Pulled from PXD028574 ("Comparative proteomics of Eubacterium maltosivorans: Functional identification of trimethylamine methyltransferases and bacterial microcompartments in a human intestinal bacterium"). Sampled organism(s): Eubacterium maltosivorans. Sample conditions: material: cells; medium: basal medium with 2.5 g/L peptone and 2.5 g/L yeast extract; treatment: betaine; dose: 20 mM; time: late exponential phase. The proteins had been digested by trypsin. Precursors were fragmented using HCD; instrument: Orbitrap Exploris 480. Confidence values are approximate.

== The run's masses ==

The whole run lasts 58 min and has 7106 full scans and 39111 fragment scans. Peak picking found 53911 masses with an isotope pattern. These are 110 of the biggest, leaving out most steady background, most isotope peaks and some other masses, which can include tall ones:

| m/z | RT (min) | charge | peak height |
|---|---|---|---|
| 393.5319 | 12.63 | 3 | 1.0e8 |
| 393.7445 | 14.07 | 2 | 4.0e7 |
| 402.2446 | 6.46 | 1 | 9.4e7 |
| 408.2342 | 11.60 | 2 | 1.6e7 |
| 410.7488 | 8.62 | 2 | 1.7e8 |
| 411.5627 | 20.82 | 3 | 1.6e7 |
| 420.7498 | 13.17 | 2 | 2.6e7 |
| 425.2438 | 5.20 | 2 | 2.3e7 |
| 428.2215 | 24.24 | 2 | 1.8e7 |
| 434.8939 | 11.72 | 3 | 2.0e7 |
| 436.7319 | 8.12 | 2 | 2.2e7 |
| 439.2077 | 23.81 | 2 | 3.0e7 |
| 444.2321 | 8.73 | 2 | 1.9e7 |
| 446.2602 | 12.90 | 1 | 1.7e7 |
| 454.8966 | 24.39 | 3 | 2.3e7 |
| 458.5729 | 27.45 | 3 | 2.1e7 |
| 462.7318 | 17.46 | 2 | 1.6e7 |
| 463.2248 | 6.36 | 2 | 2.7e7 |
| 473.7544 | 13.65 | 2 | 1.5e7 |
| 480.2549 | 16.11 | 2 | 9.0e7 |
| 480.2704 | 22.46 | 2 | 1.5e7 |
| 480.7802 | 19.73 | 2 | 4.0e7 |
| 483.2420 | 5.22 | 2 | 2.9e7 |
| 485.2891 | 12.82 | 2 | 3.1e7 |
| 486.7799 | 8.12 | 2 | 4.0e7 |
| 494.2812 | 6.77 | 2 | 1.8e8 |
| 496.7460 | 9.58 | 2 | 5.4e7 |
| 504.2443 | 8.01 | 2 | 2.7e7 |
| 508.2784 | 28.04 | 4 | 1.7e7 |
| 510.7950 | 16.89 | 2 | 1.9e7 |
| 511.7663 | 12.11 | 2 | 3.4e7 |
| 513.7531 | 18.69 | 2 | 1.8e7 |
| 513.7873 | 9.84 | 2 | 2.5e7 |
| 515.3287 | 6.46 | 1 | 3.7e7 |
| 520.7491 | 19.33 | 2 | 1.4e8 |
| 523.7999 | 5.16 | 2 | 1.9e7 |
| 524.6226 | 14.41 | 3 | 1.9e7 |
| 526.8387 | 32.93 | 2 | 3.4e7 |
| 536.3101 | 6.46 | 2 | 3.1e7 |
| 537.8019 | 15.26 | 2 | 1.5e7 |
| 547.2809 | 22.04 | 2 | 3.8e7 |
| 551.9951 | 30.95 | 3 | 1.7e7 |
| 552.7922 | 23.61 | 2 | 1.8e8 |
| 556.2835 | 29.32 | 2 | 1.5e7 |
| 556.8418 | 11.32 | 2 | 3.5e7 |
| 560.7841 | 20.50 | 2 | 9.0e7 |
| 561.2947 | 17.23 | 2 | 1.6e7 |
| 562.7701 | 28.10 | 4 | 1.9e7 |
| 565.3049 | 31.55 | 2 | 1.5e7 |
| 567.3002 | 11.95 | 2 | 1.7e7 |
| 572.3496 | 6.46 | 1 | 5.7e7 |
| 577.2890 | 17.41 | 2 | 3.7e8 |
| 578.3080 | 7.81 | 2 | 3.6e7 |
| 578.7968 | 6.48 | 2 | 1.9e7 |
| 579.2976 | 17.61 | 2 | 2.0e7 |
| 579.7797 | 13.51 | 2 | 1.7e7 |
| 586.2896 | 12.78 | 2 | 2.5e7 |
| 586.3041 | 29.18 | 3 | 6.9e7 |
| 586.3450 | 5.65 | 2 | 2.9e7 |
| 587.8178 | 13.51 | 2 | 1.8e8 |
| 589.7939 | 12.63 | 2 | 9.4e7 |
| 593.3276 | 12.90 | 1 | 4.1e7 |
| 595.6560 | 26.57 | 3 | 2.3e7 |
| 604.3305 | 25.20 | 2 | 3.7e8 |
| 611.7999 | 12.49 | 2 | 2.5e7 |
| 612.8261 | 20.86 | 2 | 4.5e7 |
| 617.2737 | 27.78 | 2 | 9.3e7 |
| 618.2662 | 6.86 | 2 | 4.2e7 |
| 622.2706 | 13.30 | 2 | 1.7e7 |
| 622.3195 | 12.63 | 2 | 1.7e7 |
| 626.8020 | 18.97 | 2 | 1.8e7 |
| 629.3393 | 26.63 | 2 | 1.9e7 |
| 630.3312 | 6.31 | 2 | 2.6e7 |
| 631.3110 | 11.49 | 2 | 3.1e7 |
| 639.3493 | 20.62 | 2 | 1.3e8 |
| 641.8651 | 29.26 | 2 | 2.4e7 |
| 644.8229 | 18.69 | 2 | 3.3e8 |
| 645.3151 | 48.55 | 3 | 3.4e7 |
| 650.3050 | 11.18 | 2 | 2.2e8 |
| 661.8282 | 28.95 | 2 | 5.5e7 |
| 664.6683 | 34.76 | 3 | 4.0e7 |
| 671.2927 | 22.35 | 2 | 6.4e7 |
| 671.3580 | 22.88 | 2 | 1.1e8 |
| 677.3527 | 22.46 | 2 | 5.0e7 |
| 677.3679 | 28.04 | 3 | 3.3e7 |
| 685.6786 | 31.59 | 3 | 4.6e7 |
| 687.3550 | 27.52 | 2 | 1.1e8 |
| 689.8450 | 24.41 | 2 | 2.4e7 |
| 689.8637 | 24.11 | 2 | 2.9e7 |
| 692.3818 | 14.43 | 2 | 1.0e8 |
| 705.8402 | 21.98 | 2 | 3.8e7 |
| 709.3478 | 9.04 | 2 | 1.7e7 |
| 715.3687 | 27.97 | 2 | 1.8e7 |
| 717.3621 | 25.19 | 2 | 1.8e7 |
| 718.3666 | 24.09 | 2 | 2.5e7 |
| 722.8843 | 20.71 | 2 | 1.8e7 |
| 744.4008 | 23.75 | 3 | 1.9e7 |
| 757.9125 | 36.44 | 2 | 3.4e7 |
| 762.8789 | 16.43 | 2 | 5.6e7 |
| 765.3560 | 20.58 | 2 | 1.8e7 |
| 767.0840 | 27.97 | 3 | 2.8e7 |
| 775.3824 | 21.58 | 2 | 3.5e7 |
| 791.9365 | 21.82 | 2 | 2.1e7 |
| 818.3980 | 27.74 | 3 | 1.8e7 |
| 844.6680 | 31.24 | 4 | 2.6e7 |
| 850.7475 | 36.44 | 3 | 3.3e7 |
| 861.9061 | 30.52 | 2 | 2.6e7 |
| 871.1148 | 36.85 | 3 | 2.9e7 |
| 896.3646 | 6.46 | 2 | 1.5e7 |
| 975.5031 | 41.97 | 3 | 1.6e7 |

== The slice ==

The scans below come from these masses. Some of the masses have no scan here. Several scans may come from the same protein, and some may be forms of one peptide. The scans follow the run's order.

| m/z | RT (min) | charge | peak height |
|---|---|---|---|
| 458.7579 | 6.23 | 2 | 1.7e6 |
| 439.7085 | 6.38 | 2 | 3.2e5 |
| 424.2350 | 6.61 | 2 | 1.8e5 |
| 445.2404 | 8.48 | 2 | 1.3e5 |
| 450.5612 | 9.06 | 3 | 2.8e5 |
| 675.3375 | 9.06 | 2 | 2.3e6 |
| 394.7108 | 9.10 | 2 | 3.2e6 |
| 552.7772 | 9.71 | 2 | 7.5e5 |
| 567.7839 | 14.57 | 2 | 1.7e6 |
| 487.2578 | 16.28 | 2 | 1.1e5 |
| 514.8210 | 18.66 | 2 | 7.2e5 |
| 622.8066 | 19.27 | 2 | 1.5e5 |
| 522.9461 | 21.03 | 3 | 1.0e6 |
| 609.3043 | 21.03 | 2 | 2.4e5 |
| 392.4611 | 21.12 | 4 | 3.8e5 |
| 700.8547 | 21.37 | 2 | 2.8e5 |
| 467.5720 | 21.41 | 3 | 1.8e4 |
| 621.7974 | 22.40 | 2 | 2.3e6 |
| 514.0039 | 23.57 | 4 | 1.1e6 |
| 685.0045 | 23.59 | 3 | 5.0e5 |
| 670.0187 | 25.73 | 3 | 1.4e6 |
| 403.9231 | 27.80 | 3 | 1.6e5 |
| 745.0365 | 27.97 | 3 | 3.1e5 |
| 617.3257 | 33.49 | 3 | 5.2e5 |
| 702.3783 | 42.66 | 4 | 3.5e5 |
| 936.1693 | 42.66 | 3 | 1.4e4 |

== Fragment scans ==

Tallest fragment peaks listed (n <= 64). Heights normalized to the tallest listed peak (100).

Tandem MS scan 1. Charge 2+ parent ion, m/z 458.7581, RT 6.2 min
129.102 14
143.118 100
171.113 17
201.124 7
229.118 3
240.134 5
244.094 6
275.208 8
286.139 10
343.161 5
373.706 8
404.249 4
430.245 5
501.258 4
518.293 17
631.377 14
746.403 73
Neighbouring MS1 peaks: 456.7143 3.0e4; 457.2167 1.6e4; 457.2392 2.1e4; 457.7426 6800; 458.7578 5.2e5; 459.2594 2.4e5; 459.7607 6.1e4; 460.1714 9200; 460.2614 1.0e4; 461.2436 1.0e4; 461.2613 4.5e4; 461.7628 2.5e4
What each peak is: a2 143.12, y6 746.40, y4 518.29, b2 171.11, y5 631.38, y1-H2O 129.10, b3 286.14, y2 275.21, y6^2 373.71, internal ID-CO 201.12, internal NE 244.09, internal DIN 343.16, y7^2 430.25, y3 404.25, internal ID 229.12
Potential peptides:
- GIDINEKK - high
From: Trimethylamine methyltransferase (CPZ25_014370, A0A4P9CC87)

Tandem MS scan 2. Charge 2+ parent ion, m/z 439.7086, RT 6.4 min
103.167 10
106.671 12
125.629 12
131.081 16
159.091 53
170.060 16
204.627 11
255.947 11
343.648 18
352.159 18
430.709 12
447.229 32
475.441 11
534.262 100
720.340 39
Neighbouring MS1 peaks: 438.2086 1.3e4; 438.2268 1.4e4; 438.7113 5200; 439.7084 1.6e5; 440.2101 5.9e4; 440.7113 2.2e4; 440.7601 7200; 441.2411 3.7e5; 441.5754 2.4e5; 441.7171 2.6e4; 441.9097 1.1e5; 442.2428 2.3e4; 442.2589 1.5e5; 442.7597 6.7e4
What each peak is: y5 534.26, W immonium 159.09, y6 720.34, y4 447.23, y6-NH3^2 352.16, a2 131.08, p-H2O^2 430.71
Potential peptides:
- GTWSNGTR - fairly high
From: Aspartate aminotransferase (CPZ25_001700, A0A4P9C666)

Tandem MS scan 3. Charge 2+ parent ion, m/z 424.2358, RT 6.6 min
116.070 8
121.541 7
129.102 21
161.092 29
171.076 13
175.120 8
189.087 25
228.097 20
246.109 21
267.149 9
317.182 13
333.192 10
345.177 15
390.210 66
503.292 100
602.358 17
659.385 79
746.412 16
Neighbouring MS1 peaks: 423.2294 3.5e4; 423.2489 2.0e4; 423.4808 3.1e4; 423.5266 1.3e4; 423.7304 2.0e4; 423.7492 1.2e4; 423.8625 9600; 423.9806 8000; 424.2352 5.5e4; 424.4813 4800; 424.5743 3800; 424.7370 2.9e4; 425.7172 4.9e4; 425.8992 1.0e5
What each peak is: y5 503.29, y7 659.39, y4 390.21, a2 161.09, b2 189.09, b3 246.11, b3-H2O 228.10, y6 602.36, y8 746.41, b4 345.18, a4 317.18, b2-H2O 171.08, y3 333.19, y1 175.12
Potential peptides:
- TSGVIGTGR - high
From: 2-hydroxyacid dehydrogenase (CPZ25_006790, A0A4P9C8S8)

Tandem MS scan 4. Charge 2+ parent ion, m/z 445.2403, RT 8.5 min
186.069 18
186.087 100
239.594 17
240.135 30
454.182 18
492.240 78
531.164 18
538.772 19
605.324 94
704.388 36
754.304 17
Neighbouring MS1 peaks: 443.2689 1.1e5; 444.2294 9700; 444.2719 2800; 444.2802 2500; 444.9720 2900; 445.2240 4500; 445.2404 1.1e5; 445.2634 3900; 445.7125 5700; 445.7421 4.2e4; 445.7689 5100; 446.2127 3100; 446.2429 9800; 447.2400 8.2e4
What each peak is: b2 186.09, y5 605.32, y4 492.24, y6 704.39
Potential peptides:
- ANVLETSR - fairly high
From: 3-isopropylmalate dehydrogenase (leuB, A0A4P9C698)

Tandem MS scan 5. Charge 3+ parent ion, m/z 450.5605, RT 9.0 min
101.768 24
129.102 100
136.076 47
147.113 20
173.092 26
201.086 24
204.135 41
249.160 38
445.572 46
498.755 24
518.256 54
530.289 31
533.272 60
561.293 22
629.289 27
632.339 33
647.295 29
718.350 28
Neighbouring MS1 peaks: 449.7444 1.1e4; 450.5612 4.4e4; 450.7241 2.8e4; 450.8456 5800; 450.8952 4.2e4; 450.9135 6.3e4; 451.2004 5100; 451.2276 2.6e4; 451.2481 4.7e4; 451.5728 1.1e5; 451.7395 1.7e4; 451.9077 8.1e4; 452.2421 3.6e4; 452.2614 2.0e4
What each peak is: y1-H2O 129.10, b5 533.27, y5 518.26, b6 632.34, y6 647.30, y7 718.35, y6-H2O 629.29, y1 147.11
Potential peptides:
- KFDAAVAEGDQAK - fairly high
From: Small ribosomal subunit protein bS20 (rpsT, A0A4P9CCE3)

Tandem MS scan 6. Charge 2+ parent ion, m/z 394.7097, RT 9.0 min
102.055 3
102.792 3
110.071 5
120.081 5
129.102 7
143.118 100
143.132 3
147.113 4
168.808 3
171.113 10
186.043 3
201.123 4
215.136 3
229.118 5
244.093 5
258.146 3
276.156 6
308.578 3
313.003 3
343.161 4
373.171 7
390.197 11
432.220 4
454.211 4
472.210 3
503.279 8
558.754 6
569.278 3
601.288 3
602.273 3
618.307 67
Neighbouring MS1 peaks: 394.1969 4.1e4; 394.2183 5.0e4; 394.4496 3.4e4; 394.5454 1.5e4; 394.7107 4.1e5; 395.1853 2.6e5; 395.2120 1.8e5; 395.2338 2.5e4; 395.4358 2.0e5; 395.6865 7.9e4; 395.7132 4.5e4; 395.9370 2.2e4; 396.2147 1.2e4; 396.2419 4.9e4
Relative to scan 1, the neutral mass is about 128.10 Da lighter. Recurring here: scan 1's b2. Moved by the same mass: that scan's y2 to 147.11 (y1 here), y3 to 276.16 (y2 here), y4 to 390.20 (y3 here), y5 to 503.28 (y4 here), y6 to 618.31 (y5 here).
What each peak is: a2 143.12, y5 618.31, y3 390.20, b2 171.11, y4 503.28, y3-NH3 373.17, y1-H2O 129.10, y2 276.16, internal ID 229.12, internal NE 244.09, y1 147.11, internal ID-CO 201.12, internal DIN 343.16, E immonium 102.06, y5-NH3 601.29, a3 258.15
Potential peptides:
- GIDINEK - high
From: Trimethylamine methyltransferase (CPZ25_014370, A0A4P9CC87)

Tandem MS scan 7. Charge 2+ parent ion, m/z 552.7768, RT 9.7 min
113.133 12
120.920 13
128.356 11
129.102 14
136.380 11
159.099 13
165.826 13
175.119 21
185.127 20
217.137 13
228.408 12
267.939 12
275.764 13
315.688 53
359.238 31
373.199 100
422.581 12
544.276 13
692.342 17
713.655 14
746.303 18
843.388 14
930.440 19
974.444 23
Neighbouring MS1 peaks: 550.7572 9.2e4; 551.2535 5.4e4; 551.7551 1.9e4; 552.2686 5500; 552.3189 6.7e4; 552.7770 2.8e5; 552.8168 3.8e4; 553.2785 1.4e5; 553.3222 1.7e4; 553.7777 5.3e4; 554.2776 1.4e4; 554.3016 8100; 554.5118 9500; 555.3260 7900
What each peak is: y6^2 373.20, y5^2 315.69, y3 359.24, y8-NH3 974.44, y1 175.12, internal LA 185.13, b8 930.44, b6 746.30, y7-NH3 843.39, a2 217.14
Potential peptides:
- IMDDRDLAR - medium
From: 2-hydroxyacid dehydrogenase (CPZ25_006790, A0A4P9C8S8), if the peptide is right

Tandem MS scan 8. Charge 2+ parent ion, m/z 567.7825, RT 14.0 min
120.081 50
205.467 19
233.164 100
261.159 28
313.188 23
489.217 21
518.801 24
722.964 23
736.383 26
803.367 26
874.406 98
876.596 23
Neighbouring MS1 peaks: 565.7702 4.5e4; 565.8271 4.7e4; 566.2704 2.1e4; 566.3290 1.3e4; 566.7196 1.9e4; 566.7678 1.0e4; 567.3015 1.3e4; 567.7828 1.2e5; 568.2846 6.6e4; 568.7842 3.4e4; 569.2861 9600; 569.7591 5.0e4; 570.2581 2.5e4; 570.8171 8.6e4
What each peak is: a2 233.16, y7 874.41, F immonium 120.08, b2 261.16, y6 803.37
Potential peptides:
- FIAEQDFHK - fairly high
From: Aspartate aminotransferase (CPZ25_001700, A0A4P9C666)

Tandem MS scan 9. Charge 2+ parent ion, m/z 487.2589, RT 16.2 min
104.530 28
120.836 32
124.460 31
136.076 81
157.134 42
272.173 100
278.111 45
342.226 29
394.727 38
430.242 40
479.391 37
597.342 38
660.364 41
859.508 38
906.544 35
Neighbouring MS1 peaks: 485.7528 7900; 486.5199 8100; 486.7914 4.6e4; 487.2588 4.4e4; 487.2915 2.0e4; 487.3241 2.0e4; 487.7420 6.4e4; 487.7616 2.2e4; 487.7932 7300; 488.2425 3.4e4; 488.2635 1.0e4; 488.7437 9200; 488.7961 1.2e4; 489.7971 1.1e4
What each peak is: y2 272.17, Y immonium 136.08, b3 278.11, y7^2 430.24, y5 597.34
Potential peptides:
- GGYVPIDPR - high
From: Type 1 glutamine amidotransferase domain-containing protein (CPZ25_017950, A0A4P9CDT0)

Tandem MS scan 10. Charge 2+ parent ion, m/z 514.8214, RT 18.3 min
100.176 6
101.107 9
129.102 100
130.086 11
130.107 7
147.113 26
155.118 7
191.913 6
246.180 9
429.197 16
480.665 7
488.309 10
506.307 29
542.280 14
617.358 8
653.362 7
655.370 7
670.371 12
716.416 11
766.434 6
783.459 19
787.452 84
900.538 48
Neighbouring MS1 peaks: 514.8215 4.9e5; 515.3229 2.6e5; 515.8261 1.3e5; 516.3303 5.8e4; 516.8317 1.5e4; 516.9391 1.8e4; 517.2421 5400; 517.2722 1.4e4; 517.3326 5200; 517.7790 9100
What each peak is: y1-H2O 129.10, y7 787.45, y8 900.54, p-NH3^2 506.31, y1 147.11, b7 783.46, internal AVEE 429.20, b6 670.37, y1-NH3 130.09, y6 716.42, y4 488.31, a1 101.11, y2 246.18, y5 617.36, b6-NH3 653.36, y1-H2O isotope 130.11, b7-NH3 766.43
Potential peptides:
- KLAVEEIVK - high
From: Trimethylamine methyltransferase (CPZ25_014370, A0A4P9CC87)

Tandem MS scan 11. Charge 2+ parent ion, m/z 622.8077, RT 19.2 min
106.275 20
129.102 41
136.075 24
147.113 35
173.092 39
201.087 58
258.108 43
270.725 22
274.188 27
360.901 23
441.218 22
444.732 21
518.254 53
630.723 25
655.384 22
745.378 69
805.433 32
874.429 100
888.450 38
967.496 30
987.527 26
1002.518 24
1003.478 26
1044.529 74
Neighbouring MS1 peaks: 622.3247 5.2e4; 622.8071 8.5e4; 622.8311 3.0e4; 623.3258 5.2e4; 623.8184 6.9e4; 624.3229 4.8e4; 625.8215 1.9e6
What each peak is: y7 874.43, y9 1044.53, y6 745.38, b2 201.09, y4 518.25, b3 258.11, a2 173.09, y2 274.19, y8 987.53
Potential peptides:
- AEGLENIDEVR - high
From: Dihydroorotate dehydrogenase (pyrD, A0A4P9CAV3)

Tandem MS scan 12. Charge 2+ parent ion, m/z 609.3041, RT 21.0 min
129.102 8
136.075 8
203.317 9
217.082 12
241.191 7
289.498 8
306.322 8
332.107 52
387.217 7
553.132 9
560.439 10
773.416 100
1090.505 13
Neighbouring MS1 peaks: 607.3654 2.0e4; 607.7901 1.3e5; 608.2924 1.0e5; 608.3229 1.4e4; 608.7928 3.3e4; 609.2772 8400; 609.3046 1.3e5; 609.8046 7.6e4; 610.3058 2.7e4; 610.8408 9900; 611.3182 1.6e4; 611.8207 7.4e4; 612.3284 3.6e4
What each peak is: y7 773.42, b3 332.11, b2 217.08, y7^2 387.22
Potential peptides:
- TDDIPSVDLSR - fairly high
From: Tyrosine--tRNA ligase (tyrS, A0A4P9C8D3)

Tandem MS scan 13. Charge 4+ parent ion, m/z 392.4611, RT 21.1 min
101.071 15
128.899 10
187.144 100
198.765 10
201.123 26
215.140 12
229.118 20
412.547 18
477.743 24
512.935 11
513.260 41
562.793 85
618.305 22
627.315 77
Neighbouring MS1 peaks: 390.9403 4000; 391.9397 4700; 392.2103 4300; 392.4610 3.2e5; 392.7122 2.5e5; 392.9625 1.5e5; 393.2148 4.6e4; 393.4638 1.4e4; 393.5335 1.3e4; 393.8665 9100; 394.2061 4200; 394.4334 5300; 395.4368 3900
What each peak is: a2 187.14, y9^2 562.79, y10^2 627.32, y8^2 513.26, internal VE-CO 201.12, y7^2 477.74, y10-H2O^2 618.31, internal VE 229.12, b2 215.14
Potential peptides:
- TIVEVAHEEVERR - fairly high
From: Trimethylamine methyltransferase (CPZ25_014370, A0A4P9CC87)

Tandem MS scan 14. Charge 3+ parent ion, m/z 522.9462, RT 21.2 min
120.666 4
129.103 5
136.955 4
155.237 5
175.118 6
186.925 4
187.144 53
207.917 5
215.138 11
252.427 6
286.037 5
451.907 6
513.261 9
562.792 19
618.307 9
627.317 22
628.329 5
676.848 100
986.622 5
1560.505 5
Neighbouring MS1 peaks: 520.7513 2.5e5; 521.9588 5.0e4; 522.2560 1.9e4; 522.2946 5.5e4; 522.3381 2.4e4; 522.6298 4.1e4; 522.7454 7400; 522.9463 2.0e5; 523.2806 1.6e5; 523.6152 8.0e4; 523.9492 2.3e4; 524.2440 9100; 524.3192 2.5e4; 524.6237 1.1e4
Same neutral mass as scan 13, at another charge and at about the same time. Shared peaks include scan 13's b2, y8^2, y9^2 and y10^2.
What each peak is: y11^2 676.85, a2 187.14, y10^2 627.32, y9^2 562.79, b2 215.14, y10-H2O^2 618.31, y8^2 513.26, y1 175.12
Potential peptides:
- TIVEVAHEEVERR - fairly high
From: Trimethylamine methyltransferase (CPZ25_014370, A0A4P9CC87)

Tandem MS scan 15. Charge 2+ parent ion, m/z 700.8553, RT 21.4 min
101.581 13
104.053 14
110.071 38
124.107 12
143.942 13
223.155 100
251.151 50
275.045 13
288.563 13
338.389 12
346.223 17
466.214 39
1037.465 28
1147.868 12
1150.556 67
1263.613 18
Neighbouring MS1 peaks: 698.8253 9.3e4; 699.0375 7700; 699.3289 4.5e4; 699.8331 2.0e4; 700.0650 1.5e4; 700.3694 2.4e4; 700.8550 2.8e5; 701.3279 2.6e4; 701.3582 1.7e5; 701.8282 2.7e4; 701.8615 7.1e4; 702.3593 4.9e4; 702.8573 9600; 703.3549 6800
What each peak is: a2 223.16, y10 1150.56, b2 251.15, y4 466.21, H immonium 110.07, y9 1037.47, b3-H2O 346.22, M immonium 104.05
Potential peptides:
- HIINDQTIGMMK - fairly high
From: 2-hydroxyacid dehydrogenase (CPZ25_006790, A0A4P9C8S8)

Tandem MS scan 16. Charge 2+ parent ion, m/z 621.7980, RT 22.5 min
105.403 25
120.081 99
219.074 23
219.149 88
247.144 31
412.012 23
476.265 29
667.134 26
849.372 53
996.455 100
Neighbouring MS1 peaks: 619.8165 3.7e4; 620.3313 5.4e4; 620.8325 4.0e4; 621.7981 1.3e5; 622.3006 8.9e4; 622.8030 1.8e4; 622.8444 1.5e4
What each peak is: y8 996.46, F immonium 120.08, a2 219.15, y7 849.37, b2 247.14, y4 476.27
Potential peptides:
- VFFDEETVEK - fairly high
From: Trimethylamine methyltransferase (CPZ25_014370, A0A4P9CC87)

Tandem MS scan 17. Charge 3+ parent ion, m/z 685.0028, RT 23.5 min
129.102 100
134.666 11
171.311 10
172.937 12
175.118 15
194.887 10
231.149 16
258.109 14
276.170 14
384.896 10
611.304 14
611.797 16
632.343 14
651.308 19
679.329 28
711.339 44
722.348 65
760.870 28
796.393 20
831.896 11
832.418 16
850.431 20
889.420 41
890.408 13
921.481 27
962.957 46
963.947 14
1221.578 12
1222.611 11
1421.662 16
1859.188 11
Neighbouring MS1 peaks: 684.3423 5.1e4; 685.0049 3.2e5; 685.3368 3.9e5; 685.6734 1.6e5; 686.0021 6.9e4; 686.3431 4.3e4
Relative to scan 5, the neutral mass is about 703.33 Da heavier. Recurring here: that scan's b6. Shifted by that mass: scan 5's y1 to 850.43 (y7 here), y5 to 1221.58 (y11 here), y7 to 1421.66 (y13 here).
What each peak is: y6 722.35, y18^2 962.96, y13^2 711.34, y17^2 889.42, p-NH3^3 679.33, y14^2 760.87, y8 921.48, y7 850.43, y15^2 796.39, y5 651.31, b8 832.42, y13 1421.66, y1 175.12, b6 632.34, internal DAA 258.11, y11^2 611.30, b2 276.17, y11 1221.58, y16^2 831.90
Potential peptides:
- KFDAAVAEGDQAKAEEAFR - high
From: Small ribosomal subunit protein bS20 (rpsT, A0A4P9CCE3)

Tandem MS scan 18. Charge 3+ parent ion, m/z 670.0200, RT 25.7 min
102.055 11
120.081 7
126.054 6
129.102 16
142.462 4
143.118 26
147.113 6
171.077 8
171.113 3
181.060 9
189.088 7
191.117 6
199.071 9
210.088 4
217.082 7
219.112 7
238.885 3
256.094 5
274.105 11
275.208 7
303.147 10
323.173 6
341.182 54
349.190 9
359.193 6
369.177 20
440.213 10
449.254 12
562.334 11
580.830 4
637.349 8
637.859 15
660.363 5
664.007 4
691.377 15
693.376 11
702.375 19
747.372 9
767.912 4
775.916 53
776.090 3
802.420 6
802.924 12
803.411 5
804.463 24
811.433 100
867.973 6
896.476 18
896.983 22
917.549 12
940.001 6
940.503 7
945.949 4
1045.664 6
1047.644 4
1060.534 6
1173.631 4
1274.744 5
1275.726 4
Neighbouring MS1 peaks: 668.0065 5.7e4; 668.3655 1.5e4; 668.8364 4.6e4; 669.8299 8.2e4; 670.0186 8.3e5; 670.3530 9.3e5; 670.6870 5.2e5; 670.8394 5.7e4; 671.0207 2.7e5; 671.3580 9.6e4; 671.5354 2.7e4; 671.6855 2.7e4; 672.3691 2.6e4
What each peak is: y13^2 811.43, y12^2 775.92, internal GI-CO 143.12, y6 804.46, y15^2 isotope 896.98, b4-H2O 369.18, y11^2 702.38, y15^2 896.48, y1-H2O 129.10, y5 691.38, y10^2 637.86, y13-NH3^2 802.92, y3 449.25, y7 917.55, y4 562.33, b3 274.11, y11-H2O^2 693.38, a1 102.06, b5-H2O 440.21, internal C(pam)K 303.15, b2-H2O 199.07, y2 275.21, a2 189.09, y16^2 isotope 940.50, F immonium 120.08, b2 217.08, internal AF 219.11, internal AF-CO 191.12, y1 147.11, y14^2 867.97, y16^2 940.00, y13-H2O^2 802.42, b3-H2O 256.09, y9^2 580.83, p-H2O^3 664.01, internal GI 171.11
Potential peptides:
- ESGIAFENDKIIEIC(pam)KK - fairly high
From: Trimethylamine methyltransferase (CPZ25_014370, A0A4P9CC87)

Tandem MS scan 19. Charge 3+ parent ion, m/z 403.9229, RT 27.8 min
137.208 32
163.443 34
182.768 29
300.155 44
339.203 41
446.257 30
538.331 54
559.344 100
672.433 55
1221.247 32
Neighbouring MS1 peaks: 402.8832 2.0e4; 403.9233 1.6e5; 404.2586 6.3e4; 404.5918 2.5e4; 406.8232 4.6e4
What each peak is: y5 559.34, y6 672.43, b5 538.33, internal LDA 300.16, internal PQL 339.20, y4 446.26
Potential peptides:
- KAPQLILDAIK - fairly high
From: Aspartate aminotransferase (CPZ25_001700, A0A4P9C666)

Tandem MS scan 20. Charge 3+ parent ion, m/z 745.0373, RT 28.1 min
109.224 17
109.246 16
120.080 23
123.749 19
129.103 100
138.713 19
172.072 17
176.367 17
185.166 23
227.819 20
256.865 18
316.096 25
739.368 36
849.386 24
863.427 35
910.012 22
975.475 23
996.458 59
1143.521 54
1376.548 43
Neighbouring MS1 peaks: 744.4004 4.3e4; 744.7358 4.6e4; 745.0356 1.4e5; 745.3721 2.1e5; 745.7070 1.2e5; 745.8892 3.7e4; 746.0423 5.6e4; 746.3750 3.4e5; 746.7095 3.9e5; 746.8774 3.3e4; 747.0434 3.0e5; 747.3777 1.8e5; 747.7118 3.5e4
What each peak is: y1-H2O 129.10, y8 996.46, y9 1143.52, p-NH3^3 739.37, b8 863.43, y7 849.39, F immonium 120.08, b2 172.07
Potential peptides:
- NGLKTEGYKVFFDEETVEK - fairly high
From: Trimethylamine methyltransferase (CPZ25_014370, A0A4P9CC87)

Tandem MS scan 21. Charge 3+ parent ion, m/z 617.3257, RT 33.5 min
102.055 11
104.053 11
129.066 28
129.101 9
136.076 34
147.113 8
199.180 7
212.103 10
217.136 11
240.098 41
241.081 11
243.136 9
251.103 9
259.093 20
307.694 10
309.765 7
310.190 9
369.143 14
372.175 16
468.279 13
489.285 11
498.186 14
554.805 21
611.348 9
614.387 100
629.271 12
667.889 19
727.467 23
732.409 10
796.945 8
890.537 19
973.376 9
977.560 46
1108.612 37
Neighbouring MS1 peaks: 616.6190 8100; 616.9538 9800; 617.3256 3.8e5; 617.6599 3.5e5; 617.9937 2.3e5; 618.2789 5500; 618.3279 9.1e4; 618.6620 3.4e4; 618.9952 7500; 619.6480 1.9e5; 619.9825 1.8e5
What each peak is: y5 614.39, y8 977.56, b2-H2O 240.10, y9 1108.61, Y immonium 136.08, y6 727.47, y9^2 554.81, internal EE 259.09, y7 890.54, y11^2 667.89, internal EEI 372.18, b4-H2O 498.19, b3-H2O 369.14, internal LPEK 468.28, b5 629.27, y8^2 489.29, M immonium 104.05, a1 102.06, b2-NH3 241.08, y12^2 732.41, y5^2 307.69, y10^2 611.35, internal SY 251.10, y1-H2O 129.10, y1 147.11
Potential peptides:
- EQEEIIMSYLPEKLK - high
From: Trimethylamine methyltransferase (CPZ25_014370, A0A4P9CC87)

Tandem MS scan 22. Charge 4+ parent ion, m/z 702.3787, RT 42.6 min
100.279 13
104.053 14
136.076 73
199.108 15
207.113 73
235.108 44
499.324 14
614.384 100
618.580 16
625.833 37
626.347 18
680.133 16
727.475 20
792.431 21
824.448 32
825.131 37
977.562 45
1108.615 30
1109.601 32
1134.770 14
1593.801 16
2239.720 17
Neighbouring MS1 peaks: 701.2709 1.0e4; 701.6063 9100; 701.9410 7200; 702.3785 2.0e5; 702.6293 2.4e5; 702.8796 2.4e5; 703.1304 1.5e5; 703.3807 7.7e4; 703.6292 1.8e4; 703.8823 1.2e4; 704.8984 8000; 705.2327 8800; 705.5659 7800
Relative to scan 21, the neutral mass is about 956.53 Da heavier. Recurring here: scan 21's y5, y6, y8 and y9.
What each peak is: y5 614.38, Y immonium 136.08, a2 207.11, y8 977.56, b2 235.11, y21^3 824.45, y9 1108.62, y6 727.48, internal TP 199.11, M immonium 104.05, y4-H2O 499.32
Potential peptides:
- AYTPPVLSKEQEEIIMSYLPEKLK - fairly high
From: Trimethylamine methyltransferase (CPZ25_014370, A0A4P9CC87)

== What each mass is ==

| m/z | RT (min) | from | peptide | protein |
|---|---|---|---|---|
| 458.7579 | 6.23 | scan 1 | GIDINEKK | Trimethylamine methyltransferase (A0A4P9CC87) |
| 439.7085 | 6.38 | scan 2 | GTWSNGTR | Aspartate aminotransferase (A0A4P9C666) |
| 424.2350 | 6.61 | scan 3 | TSGVIGTGR | 2-hydroxyacid dehydrogenase (A0A4P9C8S8) |
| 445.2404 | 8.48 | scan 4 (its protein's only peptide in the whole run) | ANVLETSR | leuB (rests on one peptide) |
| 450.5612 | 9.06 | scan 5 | KFDAAVAEGDQAK | rpsT |
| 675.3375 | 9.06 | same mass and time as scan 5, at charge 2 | KFDAAVAEGDQAK | rpsT |
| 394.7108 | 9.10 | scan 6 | GIDINEK | Trimethylamine methyltransferase (A0A4P9CC87) |
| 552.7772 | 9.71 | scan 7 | IMDDRDLAR (uncertain) | 2-hydroxyacid dehydrogenase (A0A4P9C8S8), if the peptide is right |
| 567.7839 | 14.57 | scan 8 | FIAEQDFHK | Aspartate aminotransferase (A0A4P9C666) |
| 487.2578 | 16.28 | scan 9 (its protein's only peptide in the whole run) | GGYVPIDPR | Type 1 glutamine amidotransferase domain-containing protein (A0A4P9CDT0) (rests on one peptide) |
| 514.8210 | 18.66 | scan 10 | KLAVEEIVK | Trimethylamine methyltransferase (A0A4P9CC87) |
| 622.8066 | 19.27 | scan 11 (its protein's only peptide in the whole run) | AEGLENIDEVR | pyrD (rests on one peptide) |
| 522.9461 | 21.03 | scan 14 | TIVEVAHEEVERR | Trimethylamine methyltransferase (A0A4P9CC87) |
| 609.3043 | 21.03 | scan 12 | TDDIPSVDLSR | tyrS |
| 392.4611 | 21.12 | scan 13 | TIVEVAHEEVERR | Trimethylamine methyltransferase (A0A4P9CC87) |
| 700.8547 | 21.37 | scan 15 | HIINDQTIGMMK | 2-hydroxyacid dehydrogenase (A0A4P9C8S8) |
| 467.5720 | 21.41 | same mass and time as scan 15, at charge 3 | HIINDQTIGMMK | 2-hydroxyacid dehydrogenase (A0A4P9C8S8) |
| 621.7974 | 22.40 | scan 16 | VFFDEETVEK | Trimethylamine methyltransferase (A0A4P9CC87) |
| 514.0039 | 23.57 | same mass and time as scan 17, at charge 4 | KFDAAVAEGDQAKAEEAFR | rpsT |
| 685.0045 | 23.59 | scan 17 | KFDAAVAEGDQAKAEEAFR | rpsT |
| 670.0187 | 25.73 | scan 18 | ESGIAFENDKIIEIC(pam)KK | Trimethylamine methyltransferase (A0A4P9CC87) |
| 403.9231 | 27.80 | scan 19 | KAPQLILDAIK | Aspartate aminotransferase (A0A4P9C666) |
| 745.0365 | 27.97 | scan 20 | NGLKTEGYKVFFDEETVEK | Trimethylamine methyltransferase (A0A4P9CC87) |
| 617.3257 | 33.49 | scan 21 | EQEEIIMSYLPEKLK | Trimethylamine methyltransferase (A0A4P9CC87) |
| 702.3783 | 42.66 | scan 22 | AYTPPVLSKEQEEIIMSYLPEKLK | Trimethylamine methyltransferase (A0A4P9CC87) |
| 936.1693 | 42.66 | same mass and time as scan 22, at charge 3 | AYTPPVLSKEQEEIIMSYLPEKLK | Trimethylamine methyltransferase (A0A4P9CC87) |

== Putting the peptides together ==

- Scans 1, 6, 10, 13, 14, 16, 18, 20, 21 and 22: 9 peptides of Trimethylamine methyltransferase (CPZ25_014370, A0A4P9CC87). These scans cover residues 26-61, 383-398, 439-451 and 454-477 of its 480 residues.
- Scans 2, 8 and 19: 3 peptides of Aspartate aminotransferase (CPZ25_001700, A0A4P9C666). These scans cover residues 295-302, 321-329 and 401-411 of its 416 residues.
- Scans 3 and 15: 2 peptides of 2-hydroxyacid dehydrogenase (CPZ25_006790, A0A4P9C8S8). These scans cover residues 146-154 and 210-221 of its 345 residues. Scan 7 may belong here too.
- Scans 5 and 17: 2 peptides of Small ribosomal subunit protein bS20 (rpsT, A0A4P9CCE3). These scans cover residues 34-52 of its 88 residues.